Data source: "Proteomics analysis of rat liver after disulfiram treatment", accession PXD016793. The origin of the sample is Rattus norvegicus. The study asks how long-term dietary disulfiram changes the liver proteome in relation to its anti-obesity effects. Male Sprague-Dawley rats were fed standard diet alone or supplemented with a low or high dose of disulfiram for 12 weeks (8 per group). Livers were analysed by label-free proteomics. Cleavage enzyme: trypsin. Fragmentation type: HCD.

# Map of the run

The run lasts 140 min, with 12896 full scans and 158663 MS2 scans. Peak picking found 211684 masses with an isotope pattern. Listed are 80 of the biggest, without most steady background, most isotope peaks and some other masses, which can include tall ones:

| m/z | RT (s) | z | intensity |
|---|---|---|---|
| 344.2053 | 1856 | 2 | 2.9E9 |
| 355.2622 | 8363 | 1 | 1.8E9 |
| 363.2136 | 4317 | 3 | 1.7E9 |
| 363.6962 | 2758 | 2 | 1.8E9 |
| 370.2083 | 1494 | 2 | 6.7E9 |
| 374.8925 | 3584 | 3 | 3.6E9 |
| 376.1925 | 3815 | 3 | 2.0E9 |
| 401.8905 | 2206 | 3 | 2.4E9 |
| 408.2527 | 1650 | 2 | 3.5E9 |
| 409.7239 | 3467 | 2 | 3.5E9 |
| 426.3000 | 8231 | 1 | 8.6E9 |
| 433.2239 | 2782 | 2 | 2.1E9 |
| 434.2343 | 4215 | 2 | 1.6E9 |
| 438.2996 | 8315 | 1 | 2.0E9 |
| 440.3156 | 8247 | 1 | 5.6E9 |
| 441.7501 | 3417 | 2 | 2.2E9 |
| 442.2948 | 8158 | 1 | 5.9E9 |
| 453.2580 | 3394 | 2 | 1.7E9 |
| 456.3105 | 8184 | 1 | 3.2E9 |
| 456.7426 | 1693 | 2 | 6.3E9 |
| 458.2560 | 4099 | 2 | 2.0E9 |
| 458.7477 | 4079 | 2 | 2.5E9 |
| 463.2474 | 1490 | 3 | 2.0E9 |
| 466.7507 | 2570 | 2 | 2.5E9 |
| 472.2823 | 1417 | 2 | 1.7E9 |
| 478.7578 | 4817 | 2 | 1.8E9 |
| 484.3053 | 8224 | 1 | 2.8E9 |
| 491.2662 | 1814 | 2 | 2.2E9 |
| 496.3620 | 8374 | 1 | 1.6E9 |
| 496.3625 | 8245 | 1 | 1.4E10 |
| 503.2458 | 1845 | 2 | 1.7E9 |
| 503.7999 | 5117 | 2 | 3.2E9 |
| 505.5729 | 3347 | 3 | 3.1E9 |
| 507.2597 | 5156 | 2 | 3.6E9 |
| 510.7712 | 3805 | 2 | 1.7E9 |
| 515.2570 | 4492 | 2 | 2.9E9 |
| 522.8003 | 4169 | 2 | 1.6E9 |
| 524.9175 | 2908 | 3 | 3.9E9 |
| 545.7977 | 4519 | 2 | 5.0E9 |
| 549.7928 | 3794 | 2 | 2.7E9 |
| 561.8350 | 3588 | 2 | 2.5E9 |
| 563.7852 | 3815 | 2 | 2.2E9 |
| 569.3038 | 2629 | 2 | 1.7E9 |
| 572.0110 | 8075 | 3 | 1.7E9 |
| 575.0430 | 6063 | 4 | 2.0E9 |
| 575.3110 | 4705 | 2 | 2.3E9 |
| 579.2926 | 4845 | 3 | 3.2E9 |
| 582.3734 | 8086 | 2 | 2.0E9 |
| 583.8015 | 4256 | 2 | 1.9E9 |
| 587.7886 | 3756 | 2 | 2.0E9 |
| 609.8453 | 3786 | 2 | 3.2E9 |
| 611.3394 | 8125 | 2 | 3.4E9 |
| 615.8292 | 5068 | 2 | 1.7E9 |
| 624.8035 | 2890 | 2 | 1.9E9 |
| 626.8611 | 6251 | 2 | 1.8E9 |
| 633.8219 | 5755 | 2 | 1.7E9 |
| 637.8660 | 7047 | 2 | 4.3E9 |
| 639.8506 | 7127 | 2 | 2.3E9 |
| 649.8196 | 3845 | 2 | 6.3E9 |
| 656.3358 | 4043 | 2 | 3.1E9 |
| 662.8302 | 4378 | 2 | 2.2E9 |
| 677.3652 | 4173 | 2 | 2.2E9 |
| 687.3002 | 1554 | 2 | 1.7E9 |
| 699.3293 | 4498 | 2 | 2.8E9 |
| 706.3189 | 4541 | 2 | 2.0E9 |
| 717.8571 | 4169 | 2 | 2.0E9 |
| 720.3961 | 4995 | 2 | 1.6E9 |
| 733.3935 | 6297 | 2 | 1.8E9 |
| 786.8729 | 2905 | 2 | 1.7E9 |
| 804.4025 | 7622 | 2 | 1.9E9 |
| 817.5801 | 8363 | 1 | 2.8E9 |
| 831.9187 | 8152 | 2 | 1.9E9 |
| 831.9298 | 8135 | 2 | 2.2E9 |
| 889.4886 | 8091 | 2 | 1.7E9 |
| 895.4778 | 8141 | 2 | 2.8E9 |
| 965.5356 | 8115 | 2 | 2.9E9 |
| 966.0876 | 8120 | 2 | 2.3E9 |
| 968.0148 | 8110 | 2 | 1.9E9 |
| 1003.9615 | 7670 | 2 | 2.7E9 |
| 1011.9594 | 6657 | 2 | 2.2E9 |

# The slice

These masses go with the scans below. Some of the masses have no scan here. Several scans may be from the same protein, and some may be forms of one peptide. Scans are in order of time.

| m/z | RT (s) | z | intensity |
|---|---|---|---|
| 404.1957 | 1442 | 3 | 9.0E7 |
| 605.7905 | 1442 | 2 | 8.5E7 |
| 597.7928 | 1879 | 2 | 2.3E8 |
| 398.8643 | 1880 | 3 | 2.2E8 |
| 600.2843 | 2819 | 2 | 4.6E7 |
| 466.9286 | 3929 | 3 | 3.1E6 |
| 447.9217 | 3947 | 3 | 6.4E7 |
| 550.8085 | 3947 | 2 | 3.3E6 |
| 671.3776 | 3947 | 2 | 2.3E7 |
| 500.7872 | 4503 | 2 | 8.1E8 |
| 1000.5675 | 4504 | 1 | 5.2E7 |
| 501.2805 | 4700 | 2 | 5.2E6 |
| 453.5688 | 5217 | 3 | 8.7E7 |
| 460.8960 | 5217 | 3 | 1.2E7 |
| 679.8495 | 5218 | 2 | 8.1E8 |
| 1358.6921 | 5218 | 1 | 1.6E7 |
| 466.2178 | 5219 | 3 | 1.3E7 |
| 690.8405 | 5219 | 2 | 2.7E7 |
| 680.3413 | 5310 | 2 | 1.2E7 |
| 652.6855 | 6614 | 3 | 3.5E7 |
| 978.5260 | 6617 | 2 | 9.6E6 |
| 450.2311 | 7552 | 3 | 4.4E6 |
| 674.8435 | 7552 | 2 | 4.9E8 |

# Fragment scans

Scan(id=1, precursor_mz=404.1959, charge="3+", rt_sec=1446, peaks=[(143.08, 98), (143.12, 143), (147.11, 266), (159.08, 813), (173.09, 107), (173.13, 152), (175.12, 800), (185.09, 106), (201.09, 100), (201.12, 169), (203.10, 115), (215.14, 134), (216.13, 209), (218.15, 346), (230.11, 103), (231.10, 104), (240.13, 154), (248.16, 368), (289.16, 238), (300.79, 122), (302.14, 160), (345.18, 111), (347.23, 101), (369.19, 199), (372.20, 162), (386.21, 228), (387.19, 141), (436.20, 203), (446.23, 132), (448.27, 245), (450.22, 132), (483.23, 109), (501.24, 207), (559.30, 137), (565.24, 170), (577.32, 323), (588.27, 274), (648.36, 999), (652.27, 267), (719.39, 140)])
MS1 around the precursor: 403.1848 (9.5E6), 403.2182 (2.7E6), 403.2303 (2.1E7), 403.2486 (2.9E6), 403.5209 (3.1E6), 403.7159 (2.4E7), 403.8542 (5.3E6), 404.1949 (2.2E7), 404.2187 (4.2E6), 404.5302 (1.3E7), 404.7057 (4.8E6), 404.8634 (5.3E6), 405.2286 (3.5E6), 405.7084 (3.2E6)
Assignment: SKTEISEM(+15.99)NR, 99%
Protein: Keratin, type II cytoskeletal 8 (Krt8, Q10758) (or a close relative)
What each peak is:
* 175.12 = y1
* 588.27 = y5-CH4SO
* 652.27 = y5
* 289.16 = y2
* 216.13 = b2
* 501.24 = y4-CH4SO
* 436.20 = y3
* 565.24 = y4
* 372.20 = y3-CH4SO
* 559.30 = b5
* 446.23 = b4

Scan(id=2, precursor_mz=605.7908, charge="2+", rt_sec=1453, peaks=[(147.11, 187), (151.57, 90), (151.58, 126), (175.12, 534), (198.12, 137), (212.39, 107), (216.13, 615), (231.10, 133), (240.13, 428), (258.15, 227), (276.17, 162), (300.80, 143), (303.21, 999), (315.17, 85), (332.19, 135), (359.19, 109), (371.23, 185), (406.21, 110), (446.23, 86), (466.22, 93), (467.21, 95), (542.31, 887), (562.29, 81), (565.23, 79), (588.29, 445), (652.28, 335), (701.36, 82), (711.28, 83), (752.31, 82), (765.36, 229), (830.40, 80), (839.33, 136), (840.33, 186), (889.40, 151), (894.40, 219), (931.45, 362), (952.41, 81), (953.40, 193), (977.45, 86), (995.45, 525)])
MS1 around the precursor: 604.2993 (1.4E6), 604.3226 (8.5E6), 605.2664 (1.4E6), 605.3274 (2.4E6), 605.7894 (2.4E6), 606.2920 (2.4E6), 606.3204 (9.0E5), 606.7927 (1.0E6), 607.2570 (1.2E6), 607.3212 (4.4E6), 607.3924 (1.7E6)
The same neutral mass as scan 1, in a different charge state and at about the same time. Recurring here: scan 1's b2, b4, y1 and y5.
Assignment: SKTEISEM(+15.99)NR, 99%
Protein: Keratin, type II cytoskeletal 8 (Krt8, Q10758) (or a close relative)
What each peak is:
* 216.13 = b2
* 175.12 = y1
* 995.45 = y8
* 931.45 = y8-CH4SO
* 652.28 = y5
* 765.36 = y6
* 894.40 = y7
* 198.12 = b2-H2O
* 359.19 = int. KTE
* 446.23 = b4
* 830.40 = y7-CH4SO

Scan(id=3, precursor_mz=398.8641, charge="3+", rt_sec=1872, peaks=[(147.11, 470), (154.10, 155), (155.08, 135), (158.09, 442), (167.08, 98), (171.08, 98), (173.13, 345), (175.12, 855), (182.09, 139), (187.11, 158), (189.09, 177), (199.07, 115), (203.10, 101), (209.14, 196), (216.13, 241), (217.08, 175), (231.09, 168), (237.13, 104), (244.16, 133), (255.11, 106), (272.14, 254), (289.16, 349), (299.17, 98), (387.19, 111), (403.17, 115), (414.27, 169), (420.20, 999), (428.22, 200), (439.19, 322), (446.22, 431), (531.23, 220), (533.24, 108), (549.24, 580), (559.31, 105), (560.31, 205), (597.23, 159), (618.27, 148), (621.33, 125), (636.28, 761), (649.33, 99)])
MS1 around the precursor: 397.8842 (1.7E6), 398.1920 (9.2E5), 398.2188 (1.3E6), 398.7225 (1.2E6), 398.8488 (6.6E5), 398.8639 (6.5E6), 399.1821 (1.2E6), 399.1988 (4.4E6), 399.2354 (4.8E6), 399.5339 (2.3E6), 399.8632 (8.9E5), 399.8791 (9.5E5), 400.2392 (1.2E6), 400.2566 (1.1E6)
Relative to scan 1, the neutral mass is about 16.00 Da lighter. The peaks in common include scan 1's b2, b4, b5, y1 and y2. Moved by the same mass: that scan's y3 to 420.20, y4 to 549.24, y5 to 636.28.
Assignment: SKTEISEMNR, 99%
Protein: Keratin, type II cytoskeletal 8 (Krt8, Q10758) (or a close relative)
What each peak is:
* 420.20 = y3
* 175.12 = y1
* 636.28 = y5
* 549.24 = y4
* 158.09 = y1-NH3
* 446.22 = b4
* 289.16 = y2
* 272.14 = y2-NH3
* 216.13 = b2
* 531.23 = y4-H2O
* 428.22 = b4-H2O
* 189.09 = int. SE-CO
* 217.08 = int. SE
* 618.27 = y5-H2O
* 199.07 = int. SE-H2O
* 403.17 = y3-NH3
* 559.31 = b5
* 299.17 = b3-H2O

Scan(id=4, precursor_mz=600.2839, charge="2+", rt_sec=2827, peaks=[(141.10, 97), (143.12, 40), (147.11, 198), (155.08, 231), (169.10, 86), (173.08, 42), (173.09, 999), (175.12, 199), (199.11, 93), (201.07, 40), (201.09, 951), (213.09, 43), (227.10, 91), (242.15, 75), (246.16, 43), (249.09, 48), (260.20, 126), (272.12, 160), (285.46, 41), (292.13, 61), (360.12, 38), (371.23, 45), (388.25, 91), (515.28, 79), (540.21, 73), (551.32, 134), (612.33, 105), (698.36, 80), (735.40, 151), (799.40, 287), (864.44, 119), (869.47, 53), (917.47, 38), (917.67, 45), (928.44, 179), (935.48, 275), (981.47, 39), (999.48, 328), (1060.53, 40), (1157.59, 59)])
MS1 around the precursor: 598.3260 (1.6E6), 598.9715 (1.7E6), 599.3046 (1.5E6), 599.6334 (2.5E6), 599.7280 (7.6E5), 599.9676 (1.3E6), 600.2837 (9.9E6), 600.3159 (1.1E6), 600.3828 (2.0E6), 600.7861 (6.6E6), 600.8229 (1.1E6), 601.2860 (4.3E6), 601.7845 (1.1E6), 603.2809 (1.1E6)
Assignment: AEAETM(+15.99)YQIK, 99%
Protein: Keratin, type II cytoskeletal 8 (Krt8, Q10758) (or a close relative)
What each peak is:
* 173.09 = a2
* 201.09 = b2
* 999.48 = y8
* 799.40 = y6
* 935.48 = y8-CH4SO
* 147.11 = y1
* 928.44 = y7
* 272.12 = b3
* 735.40 = y6-CH4SO
* 551.32 = y4
* 260.20 = y2
* 388.25 = y3
* 698.36 = y5
* 242.15 = int. QI
* 540.21 = int. TM(+15.99)YQ
* 292.13 = int. YQ
* 249.09 = int. TM(+15.99)
* 371.23 = y3-NH3
* 981.47 = y8-H2O

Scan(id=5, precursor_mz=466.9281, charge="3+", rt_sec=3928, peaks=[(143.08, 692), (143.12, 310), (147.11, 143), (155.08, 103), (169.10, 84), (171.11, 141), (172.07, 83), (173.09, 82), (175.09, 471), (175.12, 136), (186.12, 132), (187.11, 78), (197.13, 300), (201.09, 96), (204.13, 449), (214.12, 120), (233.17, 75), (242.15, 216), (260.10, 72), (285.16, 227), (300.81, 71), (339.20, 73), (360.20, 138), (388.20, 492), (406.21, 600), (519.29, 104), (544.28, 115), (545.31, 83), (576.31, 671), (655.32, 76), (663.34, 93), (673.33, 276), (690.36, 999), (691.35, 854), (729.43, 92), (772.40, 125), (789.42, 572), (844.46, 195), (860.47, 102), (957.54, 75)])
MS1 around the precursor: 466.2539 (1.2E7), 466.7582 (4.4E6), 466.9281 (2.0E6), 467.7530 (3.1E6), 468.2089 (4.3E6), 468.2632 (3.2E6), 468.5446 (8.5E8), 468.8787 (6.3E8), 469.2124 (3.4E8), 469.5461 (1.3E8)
Assignment: LQAEIDALK(+57.02)GQR, 40%
Protein: Keratin, type II cytoskeletal 8 (Krt8, Q10758) (or a close relative), if the peptide is right
What each peak is:
* 242.15 = b2
* 844.46 = y7
* 360.20 = y3
* 175.12 = y1
* 729.43 = y6
* 545.31 = y4
* 957.54 = y8

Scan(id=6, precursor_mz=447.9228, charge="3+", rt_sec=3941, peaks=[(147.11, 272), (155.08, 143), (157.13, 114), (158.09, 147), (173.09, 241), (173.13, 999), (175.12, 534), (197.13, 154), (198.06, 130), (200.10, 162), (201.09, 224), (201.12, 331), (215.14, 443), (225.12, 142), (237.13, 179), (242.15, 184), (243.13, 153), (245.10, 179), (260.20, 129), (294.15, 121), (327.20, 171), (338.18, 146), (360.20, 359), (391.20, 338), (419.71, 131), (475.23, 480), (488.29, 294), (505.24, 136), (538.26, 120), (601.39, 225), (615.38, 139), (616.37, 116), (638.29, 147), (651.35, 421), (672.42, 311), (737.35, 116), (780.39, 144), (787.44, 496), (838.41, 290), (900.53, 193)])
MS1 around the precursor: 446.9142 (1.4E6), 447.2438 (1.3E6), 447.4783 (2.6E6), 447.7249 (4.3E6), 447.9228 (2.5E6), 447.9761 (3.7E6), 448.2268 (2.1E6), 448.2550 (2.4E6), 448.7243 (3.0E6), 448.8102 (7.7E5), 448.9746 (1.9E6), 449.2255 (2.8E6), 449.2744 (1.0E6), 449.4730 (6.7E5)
Assignment: LQAEIDALKGQR, 98%
Protein: Keratin, type II cytoskeletal 8 (Krt8, Q10758) (or a close relative)
What each peak is:
* 175.12 = y1
* 787.44 = y7
* 360.20 = y3
* 672.42 = y6
* 488.29 = y4
* 900.53 = y8
* 242.15 = b2
* 158.09 = y1-NH3
* 225.12 = b2-NH3

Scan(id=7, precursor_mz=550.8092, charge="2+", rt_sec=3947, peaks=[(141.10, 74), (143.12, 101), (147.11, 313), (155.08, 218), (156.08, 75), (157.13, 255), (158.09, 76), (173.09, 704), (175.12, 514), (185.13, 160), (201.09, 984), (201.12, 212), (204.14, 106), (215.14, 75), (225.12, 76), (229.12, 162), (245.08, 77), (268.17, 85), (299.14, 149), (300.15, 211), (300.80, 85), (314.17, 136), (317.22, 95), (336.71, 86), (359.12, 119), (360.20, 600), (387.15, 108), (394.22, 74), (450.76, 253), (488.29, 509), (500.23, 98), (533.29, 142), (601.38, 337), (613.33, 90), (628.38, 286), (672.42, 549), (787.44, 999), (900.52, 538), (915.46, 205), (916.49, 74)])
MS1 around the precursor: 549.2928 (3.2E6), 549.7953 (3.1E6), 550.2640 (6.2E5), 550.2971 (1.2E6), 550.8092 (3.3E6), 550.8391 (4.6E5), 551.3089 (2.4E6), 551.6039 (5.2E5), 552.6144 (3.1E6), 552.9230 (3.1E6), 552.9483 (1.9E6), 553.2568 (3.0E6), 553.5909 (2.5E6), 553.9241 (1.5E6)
Relative to scan 6, the neutral mass is about 241.14 Da lighter. The two peak together, so the shorter may have broken off the longer in the ion source. Shared peaks include scan 6's y1, y3, y4, y6, y7 and y8.
Assignment: AEIDALKGQR, 99%
Protein: Keratin, type II cytoskeletal 8 (Krt8, Q10758) (or a close relative)
What each peak is:
* 787.44 = y7
* 201.09 = b2
* 173.09 = a2
* 360.20 = y3
* 672.42 = y6
* 900.52 = y8
* 175.12 = y1
* 488.29 = y4
* 601.38 = y5
* 157.13 = int. AL-CO
* 450.76 = y8 2+
* 201.12 = int. ID-CO
* 300.15 = int. IDA
* 229.12 = int. ID
* 185.13 = int. AL
* 314.17 = b3
* 500.23 = b5
* 613.33 = b6
* 336.71 = y6 2+
* 158.09 = y1-NH3
* 394.22 = y7 2+

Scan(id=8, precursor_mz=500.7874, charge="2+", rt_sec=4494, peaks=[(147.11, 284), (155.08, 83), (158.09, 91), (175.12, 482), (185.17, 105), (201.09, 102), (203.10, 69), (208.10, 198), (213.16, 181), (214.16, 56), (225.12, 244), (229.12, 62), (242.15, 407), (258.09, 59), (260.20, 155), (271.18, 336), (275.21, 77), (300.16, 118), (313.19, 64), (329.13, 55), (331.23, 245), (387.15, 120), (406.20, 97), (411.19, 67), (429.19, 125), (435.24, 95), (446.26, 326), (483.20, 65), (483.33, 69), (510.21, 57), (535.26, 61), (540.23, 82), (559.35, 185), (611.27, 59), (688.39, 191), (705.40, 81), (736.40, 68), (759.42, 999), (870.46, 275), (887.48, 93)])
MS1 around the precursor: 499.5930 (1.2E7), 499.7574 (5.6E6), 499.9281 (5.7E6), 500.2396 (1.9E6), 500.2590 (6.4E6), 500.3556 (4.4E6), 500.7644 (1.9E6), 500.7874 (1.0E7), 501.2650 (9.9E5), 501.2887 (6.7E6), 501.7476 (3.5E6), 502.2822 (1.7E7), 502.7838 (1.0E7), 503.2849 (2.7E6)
Compared with scan 6, the neutral mass is about 341.19 Da lighter. The peaks in common include scan 6's b2. Shifted by that mass: scan 6's y6 to 331.23 (y3 here), y7 to 446.26 (y4 here), y8 to 559.35 (y5 here).
Assignment: LQAEIDALK, 98%
Protein: Keratin, type II cytoskeletal 8 (Krt8, Q10758) (or a close relative)
What each peak is:
* 759.42 = y7
* 242.15 = b2
* 446.26 = y4
* 147.11 = y1
* 870.46 = y8-NH3
* 331.23 = y3
* 225.12 = b2-NH3
* 688.39 = y6
* 559.35 = y5
* 260.20 = y2
* 300.16 = int. IDA
* 201.09 = int. AE
* 435.24 = y8-H2O 2+
* 887.48 = y8
* 313.19 = b3
* 229.12 = int. ID
* 214.16 = a2

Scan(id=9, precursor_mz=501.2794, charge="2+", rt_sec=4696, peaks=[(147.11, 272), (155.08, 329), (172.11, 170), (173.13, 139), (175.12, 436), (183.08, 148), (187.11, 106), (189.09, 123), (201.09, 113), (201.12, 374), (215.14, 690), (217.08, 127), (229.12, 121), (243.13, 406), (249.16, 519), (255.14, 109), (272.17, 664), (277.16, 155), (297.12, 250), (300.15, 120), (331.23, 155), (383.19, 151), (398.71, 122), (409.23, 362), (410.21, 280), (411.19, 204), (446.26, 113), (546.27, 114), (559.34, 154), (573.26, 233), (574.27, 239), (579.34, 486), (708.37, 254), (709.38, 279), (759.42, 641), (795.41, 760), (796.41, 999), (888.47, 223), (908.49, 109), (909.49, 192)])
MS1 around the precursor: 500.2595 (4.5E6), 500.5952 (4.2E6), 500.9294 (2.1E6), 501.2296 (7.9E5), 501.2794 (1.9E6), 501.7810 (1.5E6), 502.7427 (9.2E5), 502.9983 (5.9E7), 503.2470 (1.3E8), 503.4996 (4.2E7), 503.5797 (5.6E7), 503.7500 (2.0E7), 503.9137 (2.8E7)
Compared with scan 8, this peptide measures about 0.98 Da heavier. Recurring here: scan 8's y1, y3, y4, y5 and y7. Shifted by that mass: scan 8's b2 to 243.13, y8 to 888.47.
Assignment: LQ(+0.98)AEIDALK, 99%
Protein: Keratin, type II cytoskeletal 8 (Krt8, Q10758) (or a close relative)
What each peak is:
* 215.14 = a2
* 759.42 = y7
* 243.13 = b2
* 147.11 = y1
* 888.47 = y8
* 331.23 = y3
* 559.34 = y5
* 300.15 = int. IDA
* 446.26 = y4

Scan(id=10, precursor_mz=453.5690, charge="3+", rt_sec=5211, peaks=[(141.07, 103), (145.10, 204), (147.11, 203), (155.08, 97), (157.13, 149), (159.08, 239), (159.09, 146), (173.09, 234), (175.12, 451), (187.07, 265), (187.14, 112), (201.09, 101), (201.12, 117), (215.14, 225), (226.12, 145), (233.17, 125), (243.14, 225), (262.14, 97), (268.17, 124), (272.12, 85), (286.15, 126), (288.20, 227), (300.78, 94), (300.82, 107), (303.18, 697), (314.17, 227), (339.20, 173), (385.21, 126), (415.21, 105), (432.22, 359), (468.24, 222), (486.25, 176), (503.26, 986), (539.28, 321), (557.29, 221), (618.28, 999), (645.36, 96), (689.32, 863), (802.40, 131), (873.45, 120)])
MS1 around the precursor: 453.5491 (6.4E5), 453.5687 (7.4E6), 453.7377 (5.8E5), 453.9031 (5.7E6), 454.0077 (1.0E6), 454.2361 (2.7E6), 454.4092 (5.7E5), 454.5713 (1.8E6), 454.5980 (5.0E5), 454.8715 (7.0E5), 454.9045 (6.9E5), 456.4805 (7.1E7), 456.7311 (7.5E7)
Assignment: ATLEAAIADAEQR, 99%
Protein: Keratin, type II cytoskeletal 8 (Krt8, Q10758) (or a close relative)
What each peak is:
* 618.28 = y5
* 503.26 = y4
* 689.32 = y6
* 303.18 = y2
* 175.12 = y1
* 432.22 = y3
* 539.28 = b6-H2O
* 187.07 = int. AD
* 159.08 = int. AD-CO
* 173.09 = b2
* 314.17 = int. LEA
* 243.14 = int. LE
* 215.14 = int. TL
* 468.24 = b5-H2O
* 557.29 = b6
* 145.10 = a2
* 486.25 = b5
* 802.40 = y7
* 286.15 = y2-NH3
* 385.21 = int. LEAA
* 268.17 = b3-H2O
* 873.45 = y8
* 187.14 = int. TL-CO
* 201.09 = int. EA
* 155.08 = b2-H2O
* 272.12 = int. EAA

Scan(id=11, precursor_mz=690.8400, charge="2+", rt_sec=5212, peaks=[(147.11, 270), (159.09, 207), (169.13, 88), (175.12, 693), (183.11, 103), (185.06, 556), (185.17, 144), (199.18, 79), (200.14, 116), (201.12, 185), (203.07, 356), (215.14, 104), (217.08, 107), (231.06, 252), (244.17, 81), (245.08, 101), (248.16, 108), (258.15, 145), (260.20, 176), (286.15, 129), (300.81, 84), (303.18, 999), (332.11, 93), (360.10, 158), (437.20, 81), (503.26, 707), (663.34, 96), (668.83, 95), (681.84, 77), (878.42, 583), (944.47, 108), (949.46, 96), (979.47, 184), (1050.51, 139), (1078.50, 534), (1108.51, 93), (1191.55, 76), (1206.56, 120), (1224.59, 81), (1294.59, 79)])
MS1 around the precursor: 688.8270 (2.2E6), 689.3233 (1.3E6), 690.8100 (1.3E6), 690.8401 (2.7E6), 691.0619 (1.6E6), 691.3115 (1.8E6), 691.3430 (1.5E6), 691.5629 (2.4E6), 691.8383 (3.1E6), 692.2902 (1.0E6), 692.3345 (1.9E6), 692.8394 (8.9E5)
Assignment: unidentified

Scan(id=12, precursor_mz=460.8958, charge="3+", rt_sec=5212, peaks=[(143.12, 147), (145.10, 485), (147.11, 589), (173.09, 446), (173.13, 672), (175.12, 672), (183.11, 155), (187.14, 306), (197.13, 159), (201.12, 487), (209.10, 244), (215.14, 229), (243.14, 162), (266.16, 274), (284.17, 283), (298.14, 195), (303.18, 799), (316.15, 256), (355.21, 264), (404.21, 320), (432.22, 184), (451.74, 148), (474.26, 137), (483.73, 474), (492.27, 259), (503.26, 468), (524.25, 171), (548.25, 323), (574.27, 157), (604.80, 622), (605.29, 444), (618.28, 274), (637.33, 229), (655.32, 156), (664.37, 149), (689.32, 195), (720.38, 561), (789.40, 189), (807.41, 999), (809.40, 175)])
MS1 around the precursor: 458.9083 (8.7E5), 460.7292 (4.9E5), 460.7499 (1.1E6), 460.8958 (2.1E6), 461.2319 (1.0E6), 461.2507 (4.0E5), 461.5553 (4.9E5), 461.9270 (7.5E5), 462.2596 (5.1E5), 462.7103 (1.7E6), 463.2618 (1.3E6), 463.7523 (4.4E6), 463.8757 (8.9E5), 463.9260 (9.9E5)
Relative to scan 10, the neutral mass is about 21.98 Da heavier. Shared peaks include scan 10's b2, y1, y2, y3, y4, y5 and y6.
Assignment: ATLEAAIADAEQR with a sodium ion in place of a proton (+21.982 Da); the site is not settled, 90%
Protein: Keratin, type II cytoskeletal 8 (Krt8, Q10758) (or a close relative)
What each peak is:
* 303.18 = y2
* 175.12 = y1
* 604.80 = y11 2+
* 145.10 = a2
* 503.26 = y4
* 173.09 = b2
* 548.25 = y10 2+
* 618.28 = y5
* 689.32 = y6
* 432.22 = y3
* 655.32 = y12 2+

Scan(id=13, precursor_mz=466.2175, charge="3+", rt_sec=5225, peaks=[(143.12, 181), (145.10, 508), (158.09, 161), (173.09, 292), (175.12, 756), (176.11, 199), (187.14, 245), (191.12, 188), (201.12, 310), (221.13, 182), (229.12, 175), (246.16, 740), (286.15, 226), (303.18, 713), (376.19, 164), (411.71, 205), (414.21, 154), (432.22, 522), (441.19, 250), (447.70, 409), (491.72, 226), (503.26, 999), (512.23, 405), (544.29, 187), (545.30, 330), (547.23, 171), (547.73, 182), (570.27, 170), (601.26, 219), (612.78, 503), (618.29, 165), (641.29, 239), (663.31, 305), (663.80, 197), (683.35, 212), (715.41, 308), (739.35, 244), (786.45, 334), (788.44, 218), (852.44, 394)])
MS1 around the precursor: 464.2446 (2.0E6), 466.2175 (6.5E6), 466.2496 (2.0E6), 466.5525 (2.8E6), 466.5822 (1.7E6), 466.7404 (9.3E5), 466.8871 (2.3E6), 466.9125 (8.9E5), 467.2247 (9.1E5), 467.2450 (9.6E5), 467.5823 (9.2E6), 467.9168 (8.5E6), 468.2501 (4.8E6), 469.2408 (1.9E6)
Compared with scan 10, this peptide measures about 37.95 Da heavier. Shared peaks include that scan's b2, y1, y2, y3, y4 and y5.
Assignment: ATLEAAIADAEQR and a calcium ion in place of two protons (+37.947 Da), position not fixed by the fragments, 90%
Protein: Keratin, type II cytoskeletal 8 (Krt8, Q10758) (or a close relative)
What each peak is:
* 503.26 = y4
* 175.12 = y1
* 303.18 = y2
* 432.22 = y3
* 145.10 = a2
* 612.78 = y11 2+
* 663.31 = y12 2+
* 173.09 = b2
* 286.15 = y2-NH3
* 601.26 = y5-NH3
* 547.73 = y10-H2O 2+ 13C
* 547.23 = y10-H2O 2+
* 618.29 = y5
* 158.09 = y1-NH3
* 414.21 = y3-H2O

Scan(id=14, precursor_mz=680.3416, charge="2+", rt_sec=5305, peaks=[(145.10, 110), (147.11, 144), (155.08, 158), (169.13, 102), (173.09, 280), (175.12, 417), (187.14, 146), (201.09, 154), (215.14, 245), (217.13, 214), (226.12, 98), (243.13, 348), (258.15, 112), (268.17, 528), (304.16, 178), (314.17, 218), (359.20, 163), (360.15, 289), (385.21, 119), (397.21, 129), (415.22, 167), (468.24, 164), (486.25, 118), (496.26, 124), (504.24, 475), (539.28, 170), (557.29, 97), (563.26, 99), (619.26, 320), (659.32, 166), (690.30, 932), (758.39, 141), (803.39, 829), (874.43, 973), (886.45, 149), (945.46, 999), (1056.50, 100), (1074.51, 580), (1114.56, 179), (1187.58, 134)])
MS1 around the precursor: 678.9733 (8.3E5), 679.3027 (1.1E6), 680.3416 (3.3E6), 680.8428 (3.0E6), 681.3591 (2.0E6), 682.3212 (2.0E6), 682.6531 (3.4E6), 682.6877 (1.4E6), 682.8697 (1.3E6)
Compared with scan 10, this peptide measures about 0.98 Da heavier. Recurring here: scan 10's b2, b5, b6 and y1. Moved by the same mass: that scan's y2 to 304.16, y4 to 504.24, y5 to 619.26, y6 to 690.30, y7 to 803.39.
Assignment: ATLEAAIADAEQ(+0.98)R, 99%
Protein: Keratin, type II cytoskeletal 8 (Krt8, Q10758) (or a close relative)
What each peak is:
* 945.46 = y9
* 874.43 = y8
* 690.30 = y6
* 803.39 = y7
* 1074.51 = y10
* 268.17 = b3-H2O
* 504.24 = y4
* 175.12 = y1
* 243.13 = int. LE
* 619.26 = y5
* 173.09 = b2
* 215.14 = int. TL
* 314.17 = int. LEA
* 304.16 = y2
* 539.28 = b6-H2O
* 415.22 = b4
* 468.24 = b5-H2O
* 155.08 = b2-H2O
* 201.09 = int. EA
* 187.14 = int. TL-CO
* 1187.58 = y11
* 397.21 = b4-H2O
* 385.21 = int. LEAA
* 486.25 = b5
* 145.10 = a2
* 1056.50 = y10-H2O
* 557.29 = b6

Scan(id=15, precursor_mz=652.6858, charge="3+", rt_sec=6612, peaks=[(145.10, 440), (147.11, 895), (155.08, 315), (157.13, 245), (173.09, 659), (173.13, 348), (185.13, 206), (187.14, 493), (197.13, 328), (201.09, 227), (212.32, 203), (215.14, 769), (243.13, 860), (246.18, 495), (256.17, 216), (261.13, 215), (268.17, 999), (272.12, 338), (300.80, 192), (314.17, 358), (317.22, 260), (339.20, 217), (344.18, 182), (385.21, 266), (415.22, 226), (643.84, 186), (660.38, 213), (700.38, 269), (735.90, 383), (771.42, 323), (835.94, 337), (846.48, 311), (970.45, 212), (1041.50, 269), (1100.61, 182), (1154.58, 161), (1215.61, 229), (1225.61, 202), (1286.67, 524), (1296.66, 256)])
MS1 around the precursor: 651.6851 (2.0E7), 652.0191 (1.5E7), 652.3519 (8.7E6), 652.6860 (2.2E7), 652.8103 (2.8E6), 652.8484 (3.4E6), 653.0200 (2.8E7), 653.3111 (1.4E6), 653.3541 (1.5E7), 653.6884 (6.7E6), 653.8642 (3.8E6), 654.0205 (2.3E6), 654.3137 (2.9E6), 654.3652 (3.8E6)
Relative to scan 10, the neutral mass is about 597.35 Da heavier. Recurring here: that scan's b2. Moved by the same mass: that scan's y4 to 1100.61 (y10 here), y6 to 1286.67 (y12 here).
Assignment: ATLEAAIADAEQRGELAVK, 99%
Protein: Keratin, type II cytoskeletal 8 (Krt8, Q10758) (or a close relative)
What each peak is:
* 268.17 = b3-H2O
* 147.11 = y1
* 243.13 = int. LE
* 215.14 = int. TL
* 173.09 = b2
* 1286.67 = y12
* 246.18 = y2
* 187.14 = int. TL-CO
* 145.10 = a2
* 735.90 = y14 2+
* 314.17 = int. LEA
* 272.12 = int. EAA
* 835.94 = y16 2+
* 197.13 = int. TL-H2O
* 771.42 = y15 2+
* 155.08 = b2-H2O
* 700.38 = y13 2+
* 385.21 = int. LEAA
* 317.22 = y3
* 157.13 = int. AI-CO
* 201.09 = int. EA
* 415.22 = b4
* 256.17 = int. AAI
* 185.13 = int. AI
* 643.84 = y12 2+
* 1100.61 = y10
* 344.18 = int. TLE

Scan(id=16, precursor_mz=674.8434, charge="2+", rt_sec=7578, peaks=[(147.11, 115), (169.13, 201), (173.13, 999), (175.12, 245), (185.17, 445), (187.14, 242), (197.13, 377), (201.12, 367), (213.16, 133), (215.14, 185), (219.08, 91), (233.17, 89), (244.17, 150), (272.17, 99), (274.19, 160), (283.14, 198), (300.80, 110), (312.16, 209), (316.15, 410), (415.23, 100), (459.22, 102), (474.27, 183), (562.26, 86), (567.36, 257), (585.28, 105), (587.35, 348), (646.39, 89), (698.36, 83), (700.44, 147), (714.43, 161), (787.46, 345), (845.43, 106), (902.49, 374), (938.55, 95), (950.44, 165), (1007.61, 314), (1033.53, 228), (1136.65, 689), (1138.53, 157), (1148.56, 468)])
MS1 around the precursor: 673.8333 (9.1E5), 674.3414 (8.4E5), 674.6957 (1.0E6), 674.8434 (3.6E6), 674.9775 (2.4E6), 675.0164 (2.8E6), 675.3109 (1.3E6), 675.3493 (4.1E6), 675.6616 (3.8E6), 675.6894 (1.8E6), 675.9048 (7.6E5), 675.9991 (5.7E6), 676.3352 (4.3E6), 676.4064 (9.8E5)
Assignment: SLDMDSIIAEVR, 99%
Protein: Keratin, type II cytoskeletal 8 (Krt8, Q10758) (or a close relative)
What each peak is:
* 173.13 = a2
* 1148.56 = y10
* 316.15 = b3
* 902.49 = y8
* 201.12 = b2
* 587.35 = y5
* 787.46 = y7
* 175.12 = y1
* 1033.53 = y9
* 474.27 = y4
* 274.19 = y2
* 700.44 = y6
Another precursor seems to contribute: KYDVDTLDMVFLDHWK, charge 3, m/z 675.66; its peaks: y1 147.11, y4 585.28, y5 698.36, y6 845.43, b8 950.44

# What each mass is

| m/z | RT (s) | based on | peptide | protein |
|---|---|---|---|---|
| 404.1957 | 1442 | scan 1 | SKTEISEM(+15.99)NR | Krt8 (or a close relative) |
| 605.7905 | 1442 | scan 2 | SKTEISEM(+15.99)NR | Krt8 (or a close relative) |
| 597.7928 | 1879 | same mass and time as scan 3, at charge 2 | SKTEISEMNR | Krt8 (or a close relative) |
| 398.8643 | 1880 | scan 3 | SKTEISEMNR | Krt8 (or a close relative) |
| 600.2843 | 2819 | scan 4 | AEAETM(+15.99)YQIK | Krt8 (or a close relative) |
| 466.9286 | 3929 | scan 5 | LQAEIDALK(+57.02)GQR (only a guess) | Krt8 (or a close relative), if the peptide is right |
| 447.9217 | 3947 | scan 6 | LQAEIDALKGQR | Krt8 (or a close relative) |
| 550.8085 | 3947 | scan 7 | AEIDALKGQR | Krt8 (or a close relative) |
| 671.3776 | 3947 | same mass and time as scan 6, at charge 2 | LQAEIDALKGQR | Krt8 (or a close relative) |
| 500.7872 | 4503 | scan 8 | LQAEIDALK | Krt8 (or a close relative) |
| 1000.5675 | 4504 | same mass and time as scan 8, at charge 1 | LQAEIDALK | Krt8 (or a close relative) |
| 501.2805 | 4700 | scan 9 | LQ(+0.98)AEIDALK | Krt8 (or a close relative) |
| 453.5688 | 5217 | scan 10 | ATLEAAIADAEQR | Krt8 (or a close relative) |
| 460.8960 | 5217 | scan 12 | ATLEAAIADAEQR, carrying a sodium ion in place of a proton (+21.982 Da) at an undetermined site | Krt8 (or a close relative) |
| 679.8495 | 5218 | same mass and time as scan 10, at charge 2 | ATLEAAIADAEQR | Krt8 (or a close relative) |
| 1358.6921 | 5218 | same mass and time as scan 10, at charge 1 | ATLEAAIADAEQR | Krt8 (or a close relative) |
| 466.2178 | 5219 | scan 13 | ATLEAAIADAEQR plus a calcium ion in place of two protons (+37.947 Da), site not determined | Krt8 (or a close relative) |
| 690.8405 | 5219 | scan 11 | unassigned | - |
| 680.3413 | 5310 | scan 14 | ATLEAAIADAEQ(+0.98)R | Krt8 (or a close relative) |
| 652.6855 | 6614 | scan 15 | ATLEAAIADAEQRGELAVK | Krt8 (or a close relative) |
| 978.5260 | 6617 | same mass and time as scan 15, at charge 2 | ATLEAAIADAEQRGELAVK | Krt8 (or a close relative) |
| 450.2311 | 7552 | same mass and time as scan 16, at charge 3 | SLDMDSIIAEVR | Krt8 (or a close relative) |
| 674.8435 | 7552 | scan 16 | SLDMDSIIAEVR | Krt8 (or a close relative) |

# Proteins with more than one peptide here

- Scans 1, 2, 3, 4, 6, 7, 8, 9, 10, 12, 13, 14, 15 and 16: 8 peptides of Keratin, type II cytoskeletal 8 (Krt8, Q10758). These scans cover residues 253-264, 276-285, 303-312 and 317-347 of its 483 residues. Scan 5 may belong here too.